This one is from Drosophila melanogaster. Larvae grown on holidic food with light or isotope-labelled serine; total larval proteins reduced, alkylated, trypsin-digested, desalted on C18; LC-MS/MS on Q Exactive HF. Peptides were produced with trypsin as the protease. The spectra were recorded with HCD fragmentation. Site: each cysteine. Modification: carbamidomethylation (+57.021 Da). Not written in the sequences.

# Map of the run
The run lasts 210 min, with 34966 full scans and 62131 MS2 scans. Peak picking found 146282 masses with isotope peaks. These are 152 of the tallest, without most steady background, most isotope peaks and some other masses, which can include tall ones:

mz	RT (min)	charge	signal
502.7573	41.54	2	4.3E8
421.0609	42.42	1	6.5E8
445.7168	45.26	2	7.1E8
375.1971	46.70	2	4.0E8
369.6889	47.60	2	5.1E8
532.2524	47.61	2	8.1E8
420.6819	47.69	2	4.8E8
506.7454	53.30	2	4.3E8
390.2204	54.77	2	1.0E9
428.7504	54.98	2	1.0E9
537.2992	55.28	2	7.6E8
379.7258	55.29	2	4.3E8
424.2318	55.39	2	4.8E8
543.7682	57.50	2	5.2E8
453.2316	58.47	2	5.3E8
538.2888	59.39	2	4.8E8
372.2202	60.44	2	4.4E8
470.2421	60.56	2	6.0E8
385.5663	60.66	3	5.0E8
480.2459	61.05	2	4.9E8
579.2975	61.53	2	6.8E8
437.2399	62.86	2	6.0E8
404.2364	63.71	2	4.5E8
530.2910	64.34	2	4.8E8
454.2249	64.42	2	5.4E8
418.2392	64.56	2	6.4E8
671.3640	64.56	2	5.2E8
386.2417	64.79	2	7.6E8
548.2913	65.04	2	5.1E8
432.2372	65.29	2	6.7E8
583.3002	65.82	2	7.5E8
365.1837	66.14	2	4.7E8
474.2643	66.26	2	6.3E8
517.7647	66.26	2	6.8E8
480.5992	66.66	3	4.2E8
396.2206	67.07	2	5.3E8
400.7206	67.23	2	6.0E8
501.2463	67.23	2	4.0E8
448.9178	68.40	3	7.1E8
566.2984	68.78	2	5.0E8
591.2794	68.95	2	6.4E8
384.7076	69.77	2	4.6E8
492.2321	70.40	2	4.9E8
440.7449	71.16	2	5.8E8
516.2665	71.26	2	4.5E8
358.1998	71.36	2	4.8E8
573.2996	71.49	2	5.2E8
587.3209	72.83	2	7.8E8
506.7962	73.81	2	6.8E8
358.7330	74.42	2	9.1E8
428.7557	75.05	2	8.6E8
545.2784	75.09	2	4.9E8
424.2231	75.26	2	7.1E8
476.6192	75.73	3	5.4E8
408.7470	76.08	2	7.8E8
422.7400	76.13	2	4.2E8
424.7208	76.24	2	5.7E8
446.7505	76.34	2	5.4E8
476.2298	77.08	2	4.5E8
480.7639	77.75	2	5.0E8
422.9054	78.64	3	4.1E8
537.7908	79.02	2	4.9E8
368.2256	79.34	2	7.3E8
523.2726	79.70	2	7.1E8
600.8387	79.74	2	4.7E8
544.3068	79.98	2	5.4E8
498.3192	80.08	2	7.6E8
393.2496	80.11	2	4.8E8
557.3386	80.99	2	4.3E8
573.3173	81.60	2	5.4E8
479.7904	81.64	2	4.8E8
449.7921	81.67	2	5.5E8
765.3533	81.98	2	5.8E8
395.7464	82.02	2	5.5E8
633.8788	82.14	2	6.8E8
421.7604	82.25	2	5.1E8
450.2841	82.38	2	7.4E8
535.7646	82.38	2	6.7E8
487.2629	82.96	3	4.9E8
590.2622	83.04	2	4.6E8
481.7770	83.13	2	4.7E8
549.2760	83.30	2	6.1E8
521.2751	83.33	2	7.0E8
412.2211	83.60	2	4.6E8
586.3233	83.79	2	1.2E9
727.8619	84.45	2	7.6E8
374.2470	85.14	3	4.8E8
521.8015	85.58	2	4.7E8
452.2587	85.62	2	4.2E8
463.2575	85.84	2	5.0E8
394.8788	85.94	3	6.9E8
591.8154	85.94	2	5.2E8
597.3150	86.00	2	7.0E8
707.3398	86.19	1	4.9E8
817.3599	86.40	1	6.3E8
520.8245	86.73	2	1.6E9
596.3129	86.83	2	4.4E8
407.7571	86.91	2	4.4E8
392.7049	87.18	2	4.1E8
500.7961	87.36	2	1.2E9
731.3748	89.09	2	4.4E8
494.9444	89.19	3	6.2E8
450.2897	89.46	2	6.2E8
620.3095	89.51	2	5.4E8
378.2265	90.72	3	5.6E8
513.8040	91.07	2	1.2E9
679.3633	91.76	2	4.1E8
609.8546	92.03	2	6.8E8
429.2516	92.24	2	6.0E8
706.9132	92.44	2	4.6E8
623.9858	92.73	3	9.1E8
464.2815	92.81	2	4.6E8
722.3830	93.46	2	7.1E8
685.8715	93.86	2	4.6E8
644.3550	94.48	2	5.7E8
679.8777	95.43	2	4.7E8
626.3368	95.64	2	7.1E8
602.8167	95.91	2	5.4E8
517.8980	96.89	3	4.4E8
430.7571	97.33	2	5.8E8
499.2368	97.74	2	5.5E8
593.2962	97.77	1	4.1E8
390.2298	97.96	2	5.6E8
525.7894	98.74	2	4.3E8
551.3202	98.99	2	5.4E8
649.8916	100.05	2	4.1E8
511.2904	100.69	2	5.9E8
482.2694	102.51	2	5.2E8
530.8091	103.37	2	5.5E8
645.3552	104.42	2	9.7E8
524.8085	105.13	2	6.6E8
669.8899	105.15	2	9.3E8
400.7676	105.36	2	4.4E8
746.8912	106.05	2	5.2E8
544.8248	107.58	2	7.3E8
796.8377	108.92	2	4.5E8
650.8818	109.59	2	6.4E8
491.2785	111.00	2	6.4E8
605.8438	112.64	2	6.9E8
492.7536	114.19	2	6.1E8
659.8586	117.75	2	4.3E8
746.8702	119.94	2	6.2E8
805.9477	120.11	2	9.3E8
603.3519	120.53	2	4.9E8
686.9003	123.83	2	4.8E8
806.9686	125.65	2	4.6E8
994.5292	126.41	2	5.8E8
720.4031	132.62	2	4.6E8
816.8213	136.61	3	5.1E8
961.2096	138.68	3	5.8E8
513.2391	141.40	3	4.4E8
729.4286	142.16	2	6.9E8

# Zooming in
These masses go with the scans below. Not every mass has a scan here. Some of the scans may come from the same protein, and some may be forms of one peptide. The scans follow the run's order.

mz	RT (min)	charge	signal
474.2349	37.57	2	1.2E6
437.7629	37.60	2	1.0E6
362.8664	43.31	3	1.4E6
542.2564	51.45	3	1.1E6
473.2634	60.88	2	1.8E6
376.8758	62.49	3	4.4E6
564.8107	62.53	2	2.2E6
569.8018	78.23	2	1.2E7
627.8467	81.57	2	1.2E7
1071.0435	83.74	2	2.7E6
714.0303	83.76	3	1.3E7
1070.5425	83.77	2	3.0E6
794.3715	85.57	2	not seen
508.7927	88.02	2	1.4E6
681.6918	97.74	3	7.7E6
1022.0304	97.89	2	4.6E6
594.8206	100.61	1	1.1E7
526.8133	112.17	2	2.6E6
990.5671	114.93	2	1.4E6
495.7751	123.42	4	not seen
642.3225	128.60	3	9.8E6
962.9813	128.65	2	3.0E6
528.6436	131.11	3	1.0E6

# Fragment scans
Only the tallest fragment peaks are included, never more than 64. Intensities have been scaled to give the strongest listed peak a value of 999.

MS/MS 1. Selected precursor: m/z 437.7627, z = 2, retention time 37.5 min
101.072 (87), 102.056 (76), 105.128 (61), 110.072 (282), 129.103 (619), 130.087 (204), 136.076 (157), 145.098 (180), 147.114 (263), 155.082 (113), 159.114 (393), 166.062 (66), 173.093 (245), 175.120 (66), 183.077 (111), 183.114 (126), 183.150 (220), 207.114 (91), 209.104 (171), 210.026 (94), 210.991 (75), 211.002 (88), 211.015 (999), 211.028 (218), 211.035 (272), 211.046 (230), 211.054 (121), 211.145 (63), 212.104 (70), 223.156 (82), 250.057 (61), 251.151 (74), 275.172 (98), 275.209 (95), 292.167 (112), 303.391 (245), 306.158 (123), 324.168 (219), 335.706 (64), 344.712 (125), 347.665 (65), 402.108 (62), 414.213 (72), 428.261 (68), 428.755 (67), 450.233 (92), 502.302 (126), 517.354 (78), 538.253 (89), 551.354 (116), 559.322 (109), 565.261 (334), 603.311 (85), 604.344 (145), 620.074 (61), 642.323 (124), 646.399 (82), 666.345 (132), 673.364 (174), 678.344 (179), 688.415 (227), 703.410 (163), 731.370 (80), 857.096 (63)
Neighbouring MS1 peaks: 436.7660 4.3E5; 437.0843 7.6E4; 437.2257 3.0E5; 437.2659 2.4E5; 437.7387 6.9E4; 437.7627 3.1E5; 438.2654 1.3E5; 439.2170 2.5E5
Ranked matches:
* SVHIYKK | 50%
Labelled peaks:
m/z 147.114: y1
m/z 275.209: y2
m/z 551.354: y4
m/z 688.415: y5
m/z 344.712: y5^2+
m/z 324.168: b3
m/z 129.103: y1-H2O
m/z 130.087: y1-NH3
m/z 306.158: b3-H2O
m/z 159.114: a2
m/z 428.755: parent-H2O^2+
m/z 414.213: int. HIY
m/z 110.072: imm H
m/z 136.076: imm Y
Likely also present: EAGGGGGLGAK, charge 2, m/z 437.23; its peaks: y3 275.172, y6 502.302, y7 559.322, y9 673.364

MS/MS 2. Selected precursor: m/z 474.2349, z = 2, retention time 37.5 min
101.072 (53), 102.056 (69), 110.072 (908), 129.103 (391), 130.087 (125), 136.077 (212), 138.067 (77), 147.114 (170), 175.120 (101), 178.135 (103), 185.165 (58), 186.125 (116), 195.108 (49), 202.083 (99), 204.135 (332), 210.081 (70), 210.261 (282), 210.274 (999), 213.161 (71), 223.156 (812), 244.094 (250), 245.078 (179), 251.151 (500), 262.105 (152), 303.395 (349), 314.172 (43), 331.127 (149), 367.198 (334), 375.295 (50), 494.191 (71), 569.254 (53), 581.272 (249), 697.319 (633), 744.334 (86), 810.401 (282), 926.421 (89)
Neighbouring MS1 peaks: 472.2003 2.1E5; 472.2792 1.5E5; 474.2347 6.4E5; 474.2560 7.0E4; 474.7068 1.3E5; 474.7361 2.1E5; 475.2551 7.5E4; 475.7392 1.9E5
Ranked matches:
* HISNEYGK | 99%
Labelled peaks:
m/z 147.114: y1
m/z 204.135: y2
m/z 367.198: y3
m/z 697.319: y6
m/z 810.401: y7
m/z 251.151: b2
m/z 581.272: b5
m/z 744.334: b6
m/z 129.103: y1-H2O
m/z 130.087: y1-NH3
m/z 186.125: y2-H2O
m/z 223.156: a2
m/z 202.083: int. SN
m/z 244.094: int. NE
m/z 331.127: int. SNE
m/z 494.191: int. SNEY
m/z 102.056: imm E
m/z 110.072: imm H
m/z 136.077: imm Y

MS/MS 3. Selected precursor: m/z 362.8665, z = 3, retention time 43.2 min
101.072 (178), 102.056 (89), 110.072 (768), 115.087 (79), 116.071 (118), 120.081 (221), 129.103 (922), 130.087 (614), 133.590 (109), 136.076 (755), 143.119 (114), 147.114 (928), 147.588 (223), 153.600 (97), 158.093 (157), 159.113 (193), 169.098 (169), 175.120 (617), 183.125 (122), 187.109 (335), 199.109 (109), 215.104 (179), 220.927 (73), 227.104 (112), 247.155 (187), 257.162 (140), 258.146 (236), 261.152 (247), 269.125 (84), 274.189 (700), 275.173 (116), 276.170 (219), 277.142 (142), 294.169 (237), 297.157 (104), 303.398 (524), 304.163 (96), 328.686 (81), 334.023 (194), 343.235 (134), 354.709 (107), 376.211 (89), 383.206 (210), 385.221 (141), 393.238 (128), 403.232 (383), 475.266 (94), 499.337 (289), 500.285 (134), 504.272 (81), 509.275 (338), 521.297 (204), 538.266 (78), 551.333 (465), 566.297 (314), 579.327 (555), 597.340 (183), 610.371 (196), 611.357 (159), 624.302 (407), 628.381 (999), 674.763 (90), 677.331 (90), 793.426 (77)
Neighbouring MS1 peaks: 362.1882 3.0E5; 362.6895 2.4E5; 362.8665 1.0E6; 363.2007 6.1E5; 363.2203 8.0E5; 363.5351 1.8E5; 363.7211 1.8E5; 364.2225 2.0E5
Ranked matches:
* HRVQYEVR | 99%
Labelled peaks:
m/z 175.120: y1
m/z 274.189: y2
m/z 403.232: y3
m/z 566.297: y4
m/z 793.426: y6
m/z 475.266: y7^2+
m/z 294.169: b2
m/z 147.588: b2^2+
m/z 393.238: b3
m/z 521.297: b4
m/z 261.152: b4^2+
m/z 158.093: y1-NH3
m/z 257.162: y2-NH3
m/z 385.221: y3-H2O
m/z 677.331: y5-NH3
m/z 277.142: b2-NH3
m/z 376.211: b3-NH3
m/z 504.272: b4-NH3
m/z 101.072: imm Q
m/z 102.056: imm E
m/z 110.072: imm H
m/z 136.076: imm Y

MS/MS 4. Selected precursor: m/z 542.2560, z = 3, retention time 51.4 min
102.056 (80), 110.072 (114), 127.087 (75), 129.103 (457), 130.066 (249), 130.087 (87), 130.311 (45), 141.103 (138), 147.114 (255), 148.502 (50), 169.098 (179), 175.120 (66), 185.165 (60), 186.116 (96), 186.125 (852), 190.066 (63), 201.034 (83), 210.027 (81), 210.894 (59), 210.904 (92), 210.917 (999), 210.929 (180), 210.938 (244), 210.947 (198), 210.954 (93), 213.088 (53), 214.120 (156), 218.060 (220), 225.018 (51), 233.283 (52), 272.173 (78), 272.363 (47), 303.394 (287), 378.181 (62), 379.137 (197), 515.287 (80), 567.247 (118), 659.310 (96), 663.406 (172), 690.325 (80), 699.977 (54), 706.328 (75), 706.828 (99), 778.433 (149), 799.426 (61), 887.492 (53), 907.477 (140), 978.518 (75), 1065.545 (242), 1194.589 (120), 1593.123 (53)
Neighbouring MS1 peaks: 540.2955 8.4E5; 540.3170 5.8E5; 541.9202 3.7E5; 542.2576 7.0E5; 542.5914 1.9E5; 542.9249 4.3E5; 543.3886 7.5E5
Ranked matches:
* NVGCESAEDSTSLKK | 99%
Labelled peaks:
m/z 147.114: y1
m/z 663.406: y6
m/z 778.433: y7
m/z 907.477: y8
m/z 978.518: y9
m/z 1065.545: y10
m/z 1194.589: y11
m/z 706.328: y13^2+
m/z 214.120: b2
m/z 129.103: y1-H2O
m/z 130.087: y1-NH3
m/z 186.125: a2
m/z 102.056: imm E
m/z 706.828: y13^2+ M+1

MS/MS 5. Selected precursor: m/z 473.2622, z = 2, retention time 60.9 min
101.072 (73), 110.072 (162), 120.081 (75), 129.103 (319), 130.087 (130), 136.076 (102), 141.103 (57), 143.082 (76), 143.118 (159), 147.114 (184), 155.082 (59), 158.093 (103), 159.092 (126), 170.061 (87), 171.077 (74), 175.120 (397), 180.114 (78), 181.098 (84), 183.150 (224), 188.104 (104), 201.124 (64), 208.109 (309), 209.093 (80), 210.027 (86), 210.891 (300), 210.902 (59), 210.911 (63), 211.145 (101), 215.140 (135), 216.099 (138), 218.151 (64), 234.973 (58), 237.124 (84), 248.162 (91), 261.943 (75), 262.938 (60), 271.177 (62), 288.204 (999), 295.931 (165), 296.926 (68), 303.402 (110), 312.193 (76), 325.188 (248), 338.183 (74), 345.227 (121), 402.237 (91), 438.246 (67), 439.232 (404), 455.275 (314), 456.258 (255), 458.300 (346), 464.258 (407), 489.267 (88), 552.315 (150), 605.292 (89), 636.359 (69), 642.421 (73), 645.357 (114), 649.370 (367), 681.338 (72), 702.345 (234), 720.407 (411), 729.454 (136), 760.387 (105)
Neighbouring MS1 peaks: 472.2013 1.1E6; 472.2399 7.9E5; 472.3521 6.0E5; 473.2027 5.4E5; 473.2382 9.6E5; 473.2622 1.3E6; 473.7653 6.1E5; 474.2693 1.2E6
Ranked matches:
* QPAPITYR | 99%
Labelled peaks:
m/z 175.120: y1
m/z 338.183: y2
m/z 439.232: y3
m/z 552.315: y4
m/z 649.370: y5
m/z 325.188: y5^2+
m/z 720.407: y6
m/z 158.093: y1-NH3
m/z 208.109: b2-H2O
m/z 209.093: b2-NH3
m/z 101.072: a1
m/z 464.258: parent-H2O^2+
m/z 312.193: int. PIT
m/z 136.076: imm Y

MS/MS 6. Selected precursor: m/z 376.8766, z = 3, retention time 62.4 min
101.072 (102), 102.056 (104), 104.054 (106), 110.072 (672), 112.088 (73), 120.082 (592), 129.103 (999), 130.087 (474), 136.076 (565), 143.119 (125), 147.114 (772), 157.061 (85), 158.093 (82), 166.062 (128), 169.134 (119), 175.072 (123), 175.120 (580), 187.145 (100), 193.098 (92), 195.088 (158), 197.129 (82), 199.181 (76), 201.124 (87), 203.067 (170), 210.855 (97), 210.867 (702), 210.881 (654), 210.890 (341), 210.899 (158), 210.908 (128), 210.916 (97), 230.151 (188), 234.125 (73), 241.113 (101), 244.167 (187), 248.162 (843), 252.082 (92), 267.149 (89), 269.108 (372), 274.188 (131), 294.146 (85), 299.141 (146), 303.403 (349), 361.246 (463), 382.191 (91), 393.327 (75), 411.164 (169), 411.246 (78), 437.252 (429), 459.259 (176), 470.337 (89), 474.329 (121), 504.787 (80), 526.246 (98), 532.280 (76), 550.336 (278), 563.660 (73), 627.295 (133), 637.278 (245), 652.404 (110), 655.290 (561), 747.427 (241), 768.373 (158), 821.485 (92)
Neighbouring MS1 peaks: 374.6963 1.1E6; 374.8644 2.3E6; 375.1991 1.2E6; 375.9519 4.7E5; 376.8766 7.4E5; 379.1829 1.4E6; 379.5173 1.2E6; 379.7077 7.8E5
Ranked matches:
* LMHGSEIITK | 99%
Labelled peaks:
m/z 147.114: y1
m/z 248.162: y2
m/z 361.246: y3
m/z 474.329: y4
m/z 747.427: y7
m/z 382.191: b3
m/z 526.246: b5
m/z 655.290: b6
m/z 768.373: b7
m/z 129.103: y1-H2O
m/z 130.087: y1-NH3
m/z 230.151: y2-H2O
m/z 637.278: b6-H2O
m/z 627.295: a6
m/z 411.164: int. HGSE
m/z 102.056: imm E
m/z 104.054: imm M
m/z 110.072: imm H

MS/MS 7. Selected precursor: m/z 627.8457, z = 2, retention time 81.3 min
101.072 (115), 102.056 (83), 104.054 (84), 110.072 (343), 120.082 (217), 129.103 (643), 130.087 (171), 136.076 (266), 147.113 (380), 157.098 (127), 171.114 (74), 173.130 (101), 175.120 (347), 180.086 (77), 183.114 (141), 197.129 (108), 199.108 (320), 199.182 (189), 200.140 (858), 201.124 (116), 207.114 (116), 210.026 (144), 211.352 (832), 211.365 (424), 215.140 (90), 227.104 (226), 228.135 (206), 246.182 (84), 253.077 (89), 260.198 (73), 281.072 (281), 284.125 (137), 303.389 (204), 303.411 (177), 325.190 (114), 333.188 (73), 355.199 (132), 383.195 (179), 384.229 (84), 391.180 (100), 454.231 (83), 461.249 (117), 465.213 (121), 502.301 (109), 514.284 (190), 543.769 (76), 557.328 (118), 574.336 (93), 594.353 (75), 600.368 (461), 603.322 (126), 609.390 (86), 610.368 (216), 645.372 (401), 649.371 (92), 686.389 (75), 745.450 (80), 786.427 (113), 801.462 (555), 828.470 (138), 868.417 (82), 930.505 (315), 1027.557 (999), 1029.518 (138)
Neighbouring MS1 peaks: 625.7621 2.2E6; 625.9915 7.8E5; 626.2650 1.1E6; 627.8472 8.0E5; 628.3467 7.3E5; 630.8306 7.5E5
Ranked matches:
* NLPEGVALQASR | 99%
Labelled peaks:
m/z 175.120: y1
m/z 333.188: y3
m/z 461.249: y4
m/z 574.336: y5
m/z 645.372: y6
m/z 801.462: y8
m/z 930.505: y9
m/z 1027.557: y10
m/z 514.284: y10^2+
m/z 228.135: b2
m/z 325.190: b3
m/z 454.231: b4
m/z 200.140: a2
m/z 284.125: int. PEG
m/z 383.195: int. PEGV
m/z 384.229: int. ALQA
m/z 101.072: imm Q
m/z 102.056: imm E

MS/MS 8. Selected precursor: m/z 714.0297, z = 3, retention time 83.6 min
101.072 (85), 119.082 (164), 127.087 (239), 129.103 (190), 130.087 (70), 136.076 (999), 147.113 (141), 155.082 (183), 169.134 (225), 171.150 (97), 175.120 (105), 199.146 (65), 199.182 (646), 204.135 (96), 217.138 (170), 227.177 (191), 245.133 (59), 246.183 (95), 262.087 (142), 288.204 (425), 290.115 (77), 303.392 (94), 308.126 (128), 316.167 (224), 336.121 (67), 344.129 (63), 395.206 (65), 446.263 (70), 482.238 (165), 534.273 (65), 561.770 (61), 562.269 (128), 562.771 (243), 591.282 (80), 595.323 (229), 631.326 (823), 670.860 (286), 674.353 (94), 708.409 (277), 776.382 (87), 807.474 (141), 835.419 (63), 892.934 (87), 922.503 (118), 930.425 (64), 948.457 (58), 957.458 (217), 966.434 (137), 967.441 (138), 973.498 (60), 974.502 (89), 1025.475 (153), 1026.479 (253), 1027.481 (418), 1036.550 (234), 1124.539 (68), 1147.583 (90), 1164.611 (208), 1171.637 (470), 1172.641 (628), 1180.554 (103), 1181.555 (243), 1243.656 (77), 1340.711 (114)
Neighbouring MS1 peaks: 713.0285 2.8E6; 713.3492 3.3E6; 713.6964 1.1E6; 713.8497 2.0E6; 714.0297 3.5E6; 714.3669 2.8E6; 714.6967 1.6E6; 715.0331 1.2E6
Ranked matches:
* LIEDAEEPPKELSAGDAEVK | 90%
Labelled peaks:
m/z 147.113: y1
m/z 246.183: y2
m/z 446.263: y4
m/z 776.382: y8
m/z 1243.656: y12
m/z 1340.711: y13
m/z 670.860: y13^2+
m/z 835.419: y16^2+
m/z 892.934: y17^2+
m/z 957.458: y18^2+
m/z 227.177: b2
m/z 129.103: y1-H2O
m/z 130.087: y1-NH3
m/z 948.457: y18-H2O^2+
m/z 199.182: a2

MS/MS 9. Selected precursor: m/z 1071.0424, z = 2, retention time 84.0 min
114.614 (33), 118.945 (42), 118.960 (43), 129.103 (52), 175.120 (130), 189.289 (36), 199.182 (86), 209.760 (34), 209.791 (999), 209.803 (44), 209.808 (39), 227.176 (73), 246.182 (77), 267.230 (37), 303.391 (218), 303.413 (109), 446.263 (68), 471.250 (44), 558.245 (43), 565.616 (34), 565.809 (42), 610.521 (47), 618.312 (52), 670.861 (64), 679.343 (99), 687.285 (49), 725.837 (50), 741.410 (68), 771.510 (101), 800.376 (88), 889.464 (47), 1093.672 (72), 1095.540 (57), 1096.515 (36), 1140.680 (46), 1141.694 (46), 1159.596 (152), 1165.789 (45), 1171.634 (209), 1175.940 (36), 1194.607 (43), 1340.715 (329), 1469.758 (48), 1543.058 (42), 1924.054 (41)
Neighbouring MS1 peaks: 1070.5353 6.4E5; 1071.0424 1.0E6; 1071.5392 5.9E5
Ranked matches:
* LIEDAEEPPKELSAGDAEVK selected as M+1 | 90%
Labelled peaks:
m/z 246.182: y2
m/z 446.263: y4
m/z 618.312: y6
m/z 889.464: y9
m/z 1340.715: y13
m/z 670.861: y13^2+
m/z 1469.758: y14
m/z 227.176: b2
m/z 471.250: b4
m/z 800.376: b7
m/z 129.103: y1-H2O
m/z 199.182: a2

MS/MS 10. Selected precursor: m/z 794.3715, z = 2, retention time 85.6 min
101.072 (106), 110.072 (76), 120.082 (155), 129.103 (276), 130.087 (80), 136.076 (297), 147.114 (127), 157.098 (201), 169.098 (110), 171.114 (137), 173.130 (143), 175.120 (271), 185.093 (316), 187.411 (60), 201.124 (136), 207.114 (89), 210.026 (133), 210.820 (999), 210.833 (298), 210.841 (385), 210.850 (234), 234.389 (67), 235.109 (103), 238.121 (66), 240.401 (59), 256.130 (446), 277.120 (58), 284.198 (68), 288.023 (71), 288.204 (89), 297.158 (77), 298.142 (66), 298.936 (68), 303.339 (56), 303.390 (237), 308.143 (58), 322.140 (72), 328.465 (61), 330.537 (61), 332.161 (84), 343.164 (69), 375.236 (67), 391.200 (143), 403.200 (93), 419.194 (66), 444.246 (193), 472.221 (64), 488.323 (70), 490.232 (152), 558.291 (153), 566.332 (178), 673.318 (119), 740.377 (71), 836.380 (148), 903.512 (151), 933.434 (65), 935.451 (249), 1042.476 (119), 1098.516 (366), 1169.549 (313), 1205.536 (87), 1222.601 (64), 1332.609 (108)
Ranked matches:
* SPAYAYVYDNPAEK | 99%
Labelled peaks:
m/z 147.114: y1
m/z 444.246: y4
m/z 558.291: y5
m/z 673.318: y6
m/z 836.380: y7
m/z 935.451: y8
m/z 1098.516: y9
m/z 1169.549: y10
m/z 1332.609: y11
m/z 185.093: b2
m/z 256.130: b3
m/z 419.194: b4
m/z 490.232: b5
m/z 129.103: y1-H2O
m/z 130.087: y1-NH3
m/z 238.121: b3-H2O
m/z 472.221: b5-H2O
m/z 157.098: a2
m/z 391.200: a4
m/z 298.142: int. PAE
m/z 332.161: int. PAY
m/z 403.200: int. PAYA
m/z 136.076: imm Y

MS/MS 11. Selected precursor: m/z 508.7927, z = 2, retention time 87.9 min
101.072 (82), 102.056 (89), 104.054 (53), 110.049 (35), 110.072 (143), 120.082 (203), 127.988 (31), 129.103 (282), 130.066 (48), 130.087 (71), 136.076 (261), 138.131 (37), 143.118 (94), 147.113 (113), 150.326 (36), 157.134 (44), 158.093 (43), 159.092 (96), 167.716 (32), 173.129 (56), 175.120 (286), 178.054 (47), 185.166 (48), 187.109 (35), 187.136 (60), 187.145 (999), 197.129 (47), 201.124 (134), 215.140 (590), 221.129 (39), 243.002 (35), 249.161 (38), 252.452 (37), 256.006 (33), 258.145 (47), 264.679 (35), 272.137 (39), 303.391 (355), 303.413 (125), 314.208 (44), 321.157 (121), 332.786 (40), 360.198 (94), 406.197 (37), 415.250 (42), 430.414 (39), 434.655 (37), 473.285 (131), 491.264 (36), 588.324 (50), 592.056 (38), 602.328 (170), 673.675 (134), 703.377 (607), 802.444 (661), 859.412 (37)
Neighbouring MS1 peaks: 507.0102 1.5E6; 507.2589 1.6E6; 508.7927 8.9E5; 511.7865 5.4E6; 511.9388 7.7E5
Ranked matches:
* TLVTELANR | 99%
Labelled peaks:
m/z 175.120: y1
m/z 360.198: y3
m/z 473.285: y4
m/z 602.328: y5
m/z 703.377: y6
m/z 802.444: y7
m/z 215.140: b2
m/z 314.208: b3
m/z 158.093: y1-NH3
m/z 272.137: y2-NH3
m/z 197.129: b2-H2O
m/z 187.145: a2
m/z 173.129: int. VT-CO
m/z 201.124: int. VT
m/z 102.056: imm E

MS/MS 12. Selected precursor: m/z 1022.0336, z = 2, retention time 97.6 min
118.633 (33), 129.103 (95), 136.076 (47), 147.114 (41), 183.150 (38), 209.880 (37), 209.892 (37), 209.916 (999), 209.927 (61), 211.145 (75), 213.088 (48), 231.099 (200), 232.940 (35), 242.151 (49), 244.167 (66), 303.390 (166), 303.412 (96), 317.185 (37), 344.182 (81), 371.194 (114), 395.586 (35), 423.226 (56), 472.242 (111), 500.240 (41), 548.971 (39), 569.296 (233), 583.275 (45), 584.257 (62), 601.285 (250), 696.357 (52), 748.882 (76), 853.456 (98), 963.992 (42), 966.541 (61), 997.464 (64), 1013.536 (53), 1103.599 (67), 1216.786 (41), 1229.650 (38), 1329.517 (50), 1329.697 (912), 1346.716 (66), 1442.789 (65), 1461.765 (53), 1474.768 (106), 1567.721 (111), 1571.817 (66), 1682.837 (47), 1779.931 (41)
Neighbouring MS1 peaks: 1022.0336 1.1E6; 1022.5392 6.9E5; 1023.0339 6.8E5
Ranked matches:
* TELQEIPEHLRQPPEQV | 99%
Labelled peaks:
m/z 569.296: y5
m/z 853.456: y7
m/z 966.541: y8
m/z 1103.599: y9
m/z 1329.697: y11
m/z 1442.789: y12
m/z 231.099: b2
m/z 344.182: b3
m/z 472.242: b4
m/z 601.285: b5
m/z 1346.716: b11
m/z 1474.768: b12
m/z 1571.817: b13
m/z 213.088: b2-H2O
m/z 583.275: b5-H2O
m/z 584.257: b5-NH3
m/z 696.357: b6-H2O
m/z 183.150: int. IP-CO
m/z 211.145: int. IP
m/z 242.151: int. LQ
m/z 371.194: int. ELQ
m/z 500.240: int. ELQE

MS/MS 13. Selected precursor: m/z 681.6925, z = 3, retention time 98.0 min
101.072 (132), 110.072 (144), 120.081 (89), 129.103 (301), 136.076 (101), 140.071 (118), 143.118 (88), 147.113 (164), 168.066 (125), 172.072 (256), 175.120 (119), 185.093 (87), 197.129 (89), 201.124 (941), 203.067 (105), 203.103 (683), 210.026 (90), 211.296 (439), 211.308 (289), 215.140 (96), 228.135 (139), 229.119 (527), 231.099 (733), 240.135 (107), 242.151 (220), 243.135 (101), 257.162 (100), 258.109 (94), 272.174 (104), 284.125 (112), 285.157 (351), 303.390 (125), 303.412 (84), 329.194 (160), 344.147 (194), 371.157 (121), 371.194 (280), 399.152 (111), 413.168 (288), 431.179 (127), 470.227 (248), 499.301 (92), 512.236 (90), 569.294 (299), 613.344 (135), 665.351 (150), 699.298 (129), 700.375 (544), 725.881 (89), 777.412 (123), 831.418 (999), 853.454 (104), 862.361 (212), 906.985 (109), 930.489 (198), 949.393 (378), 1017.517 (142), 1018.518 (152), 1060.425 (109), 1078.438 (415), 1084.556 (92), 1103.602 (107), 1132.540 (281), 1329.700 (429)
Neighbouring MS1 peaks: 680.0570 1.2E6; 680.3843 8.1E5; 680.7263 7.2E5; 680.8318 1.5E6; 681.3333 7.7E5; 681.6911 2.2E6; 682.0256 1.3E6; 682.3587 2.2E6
The same neutral mass as scan 12, at another charge and at about the same time. The peaks in common include that scan's b2, y5, y7, y9 and y11.
Ranked matches:
* TELQEIPEHLRQPPEQV | 90%
Labelled peaks:
m/z 569.294: y5
m/z 853.454: y7
m/z 1103.602: y9
m/z 1329.700: y11
m/z 665.351: y11^2+
m/z 906.985: y15^2+
m/z 231.099: b2
m/z 228.135: y2-H2O
m/z 229.119: y2-NH3
m/z 777.412: b13-H2O^2+
m/z 203.103: a2
m/z 371.194: int. ELQ
m/z 101.072: imm Q
m/z 110.072: imm H

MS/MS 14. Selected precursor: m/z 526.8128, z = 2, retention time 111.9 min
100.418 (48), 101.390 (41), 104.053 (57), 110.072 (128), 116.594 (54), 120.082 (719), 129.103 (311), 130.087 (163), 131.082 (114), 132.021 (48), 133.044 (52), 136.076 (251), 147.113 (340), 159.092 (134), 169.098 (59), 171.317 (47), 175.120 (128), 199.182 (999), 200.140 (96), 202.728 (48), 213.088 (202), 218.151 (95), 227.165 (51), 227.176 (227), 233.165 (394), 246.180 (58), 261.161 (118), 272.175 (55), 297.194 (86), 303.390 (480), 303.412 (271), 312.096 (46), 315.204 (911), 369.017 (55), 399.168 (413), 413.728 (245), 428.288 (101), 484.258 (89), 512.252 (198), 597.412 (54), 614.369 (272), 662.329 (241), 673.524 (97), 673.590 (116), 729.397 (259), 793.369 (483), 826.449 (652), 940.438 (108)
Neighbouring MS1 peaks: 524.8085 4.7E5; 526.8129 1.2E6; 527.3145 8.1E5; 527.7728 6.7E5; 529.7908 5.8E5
Ranked matches:
* IIPDWLPAK | 99%
Labelled peaks:
m/z 147.113: y1
m/z 218.151: y2
m/z 315.204: y3
m/z 428.288: y4
m/z 614.369: y5
m/z 729.397: y6
m/z 826.449: y7
m/z 413.728: y7^2+
m/z 227.176: b2
m/z 129.103: y1-H2O
m/z 130.087: y1-NH3
m/z 200.140: y2-H2O
m/z 297.194: y3-H2O
m/z 199.182: a2
m/z 169.098: int. PA
m/z 213.088: int. PD
m/z 399.168: int. PDW
m/z 512.252: int. IPDW
m/z 159.092: imm W

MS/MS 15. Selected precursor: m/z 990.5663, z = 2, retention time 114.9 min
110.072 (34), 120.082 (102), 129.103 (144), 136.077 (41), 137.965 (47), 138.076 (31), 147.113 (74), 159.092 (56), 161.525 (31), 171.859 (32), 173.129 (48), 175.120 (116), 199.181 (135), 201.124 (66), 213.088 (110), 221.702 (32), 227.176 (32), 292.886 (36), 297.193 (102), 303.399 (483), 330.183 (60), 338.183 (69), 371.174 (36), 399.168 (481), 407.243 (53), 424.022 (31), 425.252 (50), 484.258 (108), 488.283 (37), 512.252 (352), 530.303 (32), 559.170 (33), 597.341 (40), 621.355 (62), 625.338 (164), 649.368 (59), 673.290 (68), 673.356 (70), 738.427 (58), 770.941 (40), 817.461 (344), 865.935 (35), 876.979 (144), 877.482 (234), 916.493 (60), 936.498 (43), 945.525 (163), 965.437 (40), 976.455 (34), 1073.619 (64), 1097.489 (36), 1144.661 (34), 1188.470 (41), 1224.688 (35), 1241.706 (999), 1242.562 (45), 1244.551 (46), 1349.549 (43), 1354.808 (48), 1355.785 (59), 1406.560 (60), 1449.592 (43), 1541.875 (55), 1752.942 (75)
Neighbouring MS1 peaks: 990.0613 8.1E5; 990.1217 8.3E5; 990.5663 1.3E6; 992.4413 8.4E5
Ranked matches:
* IIPDWLPAKQPAPITYR selected as M+1 | 99%
Labelled peaks:
m/z 175.120: y1
m/z 338.183: y2
m/z 649.368: y5
m/z 817.461: y7
m/z 945.525: y8
m/z 1073.619: y9
m/z 1144.661: y10
m/z 1241.706: y11
m/z 621.355: y11^2+
m/z 1354.808: y12
m/z 1752.942: y15
m/z 876.979: y15^2+
m/z 227.176: b2
m/z 625.338: b5
m/z 738.427: b6
m/z 770.941: b14^2+
m/z 1224.688: y11-NH3
m/z 199.181: a2
m/z 597.341: a5
m/z 213.088: int. PD
m/z 297.193: int. PAK
m/z 399.168: int. PDW
m/z 425.252: int. PAKQ
m/z 512.252: int. IPDW
m/z 136.077: imm Y
m/z 159.092: imm W
m/z 877.482: y15^2+ M+1

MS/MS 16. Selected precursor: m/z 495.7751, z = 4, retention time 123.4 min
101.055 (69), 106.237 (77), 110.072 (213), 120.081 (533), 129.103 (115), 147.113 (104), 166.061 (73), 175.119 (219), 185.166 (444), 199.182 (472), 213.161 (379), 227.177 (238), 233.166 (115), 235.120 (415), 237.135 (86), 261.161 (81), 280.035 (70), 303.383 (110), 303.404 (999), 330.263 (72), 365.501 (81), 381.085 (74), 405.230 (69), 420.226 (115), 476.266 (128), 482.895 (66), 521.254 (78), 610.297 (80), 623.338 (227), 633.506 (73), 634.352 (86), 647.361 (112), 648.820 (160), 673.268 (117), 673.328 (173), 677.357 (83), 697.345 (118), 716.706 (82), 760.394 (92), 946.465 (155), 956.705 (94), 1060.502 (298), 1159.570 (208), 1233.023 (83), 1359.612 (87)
Ranked matches:
* ILVLFPHVNEGHFAVMR selected as M+1 | 99%
Labelled peaks:
m/z 175.119: y1
m/z 405.230: y3
m/z 476.266: y4
m/z 623.338: y5
m/z 760.394: y6
m/z 946.465: y8
m/z 1060.502: y9
m/z 1159.570: y10
m/z 648.820: y11^2+
m/z 697.345: y12^2+
m/z 227.177: b2
m/z 199.182: a2
m/z 185.166: int. LV-CO
m/z 213.161: int. LV
m/z 233.166: int. LF-CO
m/z 235.120: int. PH
m/z 237.135: int. HV
m/z 261.161: int. LF
m/z 110.072: imm H
m/z 120.081: imm F

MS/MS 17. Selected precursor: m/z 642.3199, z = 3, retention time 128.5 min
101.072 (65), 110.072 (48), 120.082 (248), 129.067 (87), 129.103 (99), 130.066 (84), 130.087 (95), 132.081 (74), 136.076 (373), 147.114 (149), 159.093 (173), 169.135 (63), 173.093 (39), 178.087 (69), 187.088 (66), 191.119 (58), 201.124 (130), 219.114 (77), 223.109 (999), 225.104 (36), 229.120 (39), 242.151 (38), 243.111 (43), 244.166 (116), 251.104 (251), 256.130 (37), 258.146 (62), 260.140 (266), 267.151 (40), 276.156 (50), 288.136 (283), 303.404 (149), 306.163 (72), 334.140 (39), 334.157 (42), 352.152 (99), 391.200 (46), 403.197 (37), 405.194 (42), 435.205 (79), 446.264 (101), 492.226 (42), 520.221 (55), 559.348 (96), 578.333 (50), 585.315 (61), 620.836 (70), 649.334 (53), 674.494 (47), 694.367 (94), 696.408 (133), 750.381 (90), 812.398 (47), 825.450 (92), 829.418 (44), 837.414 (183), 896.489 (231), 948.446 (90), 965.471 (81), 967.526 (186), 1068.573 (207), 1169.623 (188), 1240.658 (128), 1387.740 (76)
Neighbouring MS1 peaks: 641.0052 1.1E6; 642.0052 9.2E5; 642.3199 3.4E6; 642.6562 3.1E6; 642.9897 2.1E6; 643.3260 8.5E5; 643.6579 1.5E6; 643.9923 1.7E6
Ranked matches:
* SYTWFATTAAEHLGIEK | 99%
Labelled peaks:
m/z 147.114: y1
m/z 276.156: y2
m/z 446.264: y4
m/z 559.348: y5
m/z 696.408: y6
m/z 825.450: y7
m/z 896.489: y8
m/z 967.526: y9
m/z 1068.573: y10
m/z 1169.623: y11
m/z 585.315: y11^2+
m/z 1240.658: y12
m/z 620.836: y12^2+
m/z 1387.740: y13
m/z 694.367: y13^2+
m/z 251.104: b2
m/z 352.152: b3
m/z 129.103: y1-H2O
m/z 130.087: y1-NH3
m/z 258.146: y2-H2O
m/z 829.418: y15-NH3^2+
m/z 334.140: b3-H2O
m/z 520.221: b4-H2O
m/z 223.109: a2
m/z 173.093: int. AT
m/z 191.119: int. FA-CO
m/z 219.114: int. FA
m/z 260.140: int. TW-CO
m/z 288.136: int. TW
m/z 306.163: int. WF-CO
m/z 334.157: int. WF
m/z 405.194: int. WFA
m/z 435.205: int. TWF
m/z 110.072: imm H
m/z 120.082: imm F
m/z 136.076: imm Y
m/z 159.093: imm W

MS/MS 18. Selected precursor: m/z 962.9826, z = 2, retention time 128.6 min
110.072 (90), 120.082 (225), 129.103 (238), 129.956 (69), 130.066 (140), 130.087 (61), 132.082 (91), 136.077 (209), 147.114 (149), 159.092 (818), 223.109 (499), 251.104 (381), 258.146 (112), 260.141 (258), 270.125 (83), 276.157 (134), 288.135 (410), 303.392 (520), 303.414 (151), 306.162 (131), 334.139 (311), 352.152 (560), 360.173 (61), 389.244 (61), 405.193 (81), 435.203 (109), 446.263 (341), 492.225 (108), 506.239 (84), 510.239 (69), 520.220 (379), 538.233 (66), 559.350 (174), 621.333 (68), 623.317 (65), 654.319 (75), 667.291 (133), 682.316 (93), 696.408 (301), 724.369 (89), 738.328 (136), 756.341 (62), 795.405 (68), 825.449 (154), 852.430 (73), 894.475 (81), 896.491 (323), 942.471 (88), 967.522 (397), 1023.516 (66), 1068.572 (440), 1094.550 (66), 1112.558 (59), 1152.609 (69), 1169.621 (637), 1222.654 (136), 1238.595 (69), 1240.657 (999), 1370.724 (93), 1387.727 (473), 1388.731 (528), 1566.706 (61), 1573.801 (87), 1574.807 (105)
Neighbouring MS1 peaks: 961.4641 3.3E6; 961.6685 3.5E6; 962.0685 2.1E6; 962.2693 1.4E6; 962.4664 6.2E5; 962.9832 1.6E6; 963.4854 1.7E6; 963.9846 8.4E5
Same neutral mass as scan 17, in a different charge state and at about the same time. The peaks in common include scan 17's y6, y7, y8, y9, y10, y11, y12 and y13.
Ranked matches:
* SYTWFATTAAEHLGIEK | 99%
Labelled peaks:
m/z 147.114: y1
m/z 276.157: y2
m/z 389.244: y3
m/z 446.263: y4
m/z 559.350: y5
m/z 696.408: y6
m/z 825.449: y7
m/z 896.491: y8
m/z 967.522: y9
m/z 1068.572: y10
m/z 1169.621: y11
m/z 1240.657: y12
m/z 1387.727: y13
m/z 1573.801: y14
m/z 251.104: b2
m/z 352.152: b3
m/z 538.233: b4
m/z 756.341: b6
m/z 129.103: y1-H2O
m/z 130.087: y1-NH3
m/z 258.146: y2-H2O
m/z 1222.654: y12-H2O
m/z 334.139: b3-H2O
m/z 520.220: b4-H2O
m/z 667.291: b5-H2O
m/z 738.328: b6-H2O
m/z 223.109: a2
m/z 510.239: a4
m/z 260.141: int. TW-CO
m/z 270.125: int. TW-H2O
m/z 288.135: int. TW
m/z 405.193: int. WFA
m/z 435.203: int. TWF
m/z 506.239: int. TWFA
m/z 110.072: imm H
m/z 120.082: imm F
m/z 136.077: imm Y
m/z 159.092: imm W
m/z 1388.731: y13 M+1
m/z 1574.807: y14 M+1

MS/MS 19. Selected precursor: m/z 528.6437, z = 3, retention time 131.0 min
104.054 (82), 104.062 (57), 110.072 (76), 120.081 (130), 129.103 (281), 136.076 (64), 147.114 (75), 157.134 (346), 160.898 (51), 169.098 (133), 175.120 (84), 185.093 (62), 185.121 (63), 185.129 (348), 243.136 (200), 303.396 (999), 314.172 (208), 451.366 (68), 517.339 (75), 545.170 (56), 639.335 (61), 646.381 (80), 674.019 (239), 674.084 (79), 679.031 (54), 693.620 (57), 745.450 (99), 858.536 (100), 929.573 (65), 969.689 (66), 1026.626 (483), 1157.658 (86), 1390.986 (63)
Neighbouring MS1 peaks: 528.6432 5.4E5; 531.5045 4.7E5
Ranked matches:
* IALEMPAIVEELKK | 98%
Labelled peaks:
m/z 147.114: y1
m/z 517.339: y4
m/z 646.381: y5
m/z 745.450: y6
m/z 858.536: y7
m/z 929.573: y8
m/z 1026.626: y9
m/z 1157.658: y10
m/z 185.129: b2
m/z 129.103: y1-H2O
m/z 157.134: a2
m/z 314.172: int. ALE
m/z 639.335: int. PAIVEE
m/z 104.054: imm M

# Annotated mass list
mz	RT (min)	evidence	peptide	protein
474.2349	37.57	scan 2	HISNEYGK	mRpL45
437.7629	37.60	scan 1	SVHIYKK (uncertain)	mRpS10, if the peptide is right
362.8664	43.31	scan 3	HRVQYEVR	mRpS10
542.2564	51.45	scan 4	NVGCESAEDSTSLKK	Est-6
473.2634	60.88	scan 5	QPAPITYR	mRpL45
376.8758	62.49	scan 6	LMHGSEIITK	mRpL45
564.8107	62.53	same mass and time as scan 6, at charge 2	LMHGSEIITK	mRpL45
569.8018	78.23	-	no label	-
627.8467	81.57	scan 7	NLPEGVALQASR	mRpS10
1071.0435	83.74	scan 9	LIEDAEEPPKELSAGDAEVK selected as M+1	mRpL45
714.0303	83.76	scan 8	LIEDAEEPPKELSAGDAEVK	mRpL45
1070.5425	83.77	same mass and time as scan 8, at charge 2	LIEDAEEPPKELSAGDAEVK	mRpL45
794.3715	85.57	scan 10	SPAYAYVYDNPAEK	Est-6
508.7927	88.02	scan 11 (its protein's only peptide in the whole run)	TLVTELANR	Ugt317A1 (rests on one peptide)
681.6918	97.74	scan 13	TELQEIPEHLRQPPEQV	mRpS10
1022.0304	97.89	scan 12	TELQEIPEHLRQPPEQV	mRpS10
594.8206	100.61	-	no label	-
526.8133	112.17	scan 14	IIPDWLPAK	mRpL45
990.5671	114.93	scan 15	IIPDWLPAKQPAPITYR selected as M+1	mRpL45
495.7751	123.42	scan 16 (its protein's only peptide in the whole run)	ILVLFPHVNEGHFAVMR selected as M+1	Ugt317A1 (rests on one peptide)
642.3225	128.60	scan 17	SYTWFATTAAEHLGIEK	mRpS10
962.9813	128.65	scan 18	SYTWFATTAAEHLGIEK	mRpS10
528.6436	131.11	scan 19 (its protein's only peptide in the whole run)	IALEMPAIVEELKK	LD38503p (Q9VST8) (rests on one peptide)

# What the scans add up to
- Scans 2, 5, 6, 8, 9, 14 and 15: 6 peptides of Large ribosomal subunit protein mL45 (mRpL45, Q9VCX3). These scans cover residues 262-271, 282-289 and 296-332 of its 361 residues.
- Scans 3, 7, 12, 13, 17 and 18: 4 peptides of Small ribosomal subunit protein uS10m (mRpS10, Q9VFB2). These scans cover residues 70-86, 112-119 and 145-173 of its 173 residues. Scan 1 may belong here too.
- Scans 4 and 10: 2 peptides of Esterase-6 (Est-6, P08171). These scans cover residues 258-272 and 435-448 of its 544 residues.
- Scans 11 and 16: 2 peptides of RE07815p (Ugt317A1, Q9W228). These scans cover residues 27-52 of its 529 residues.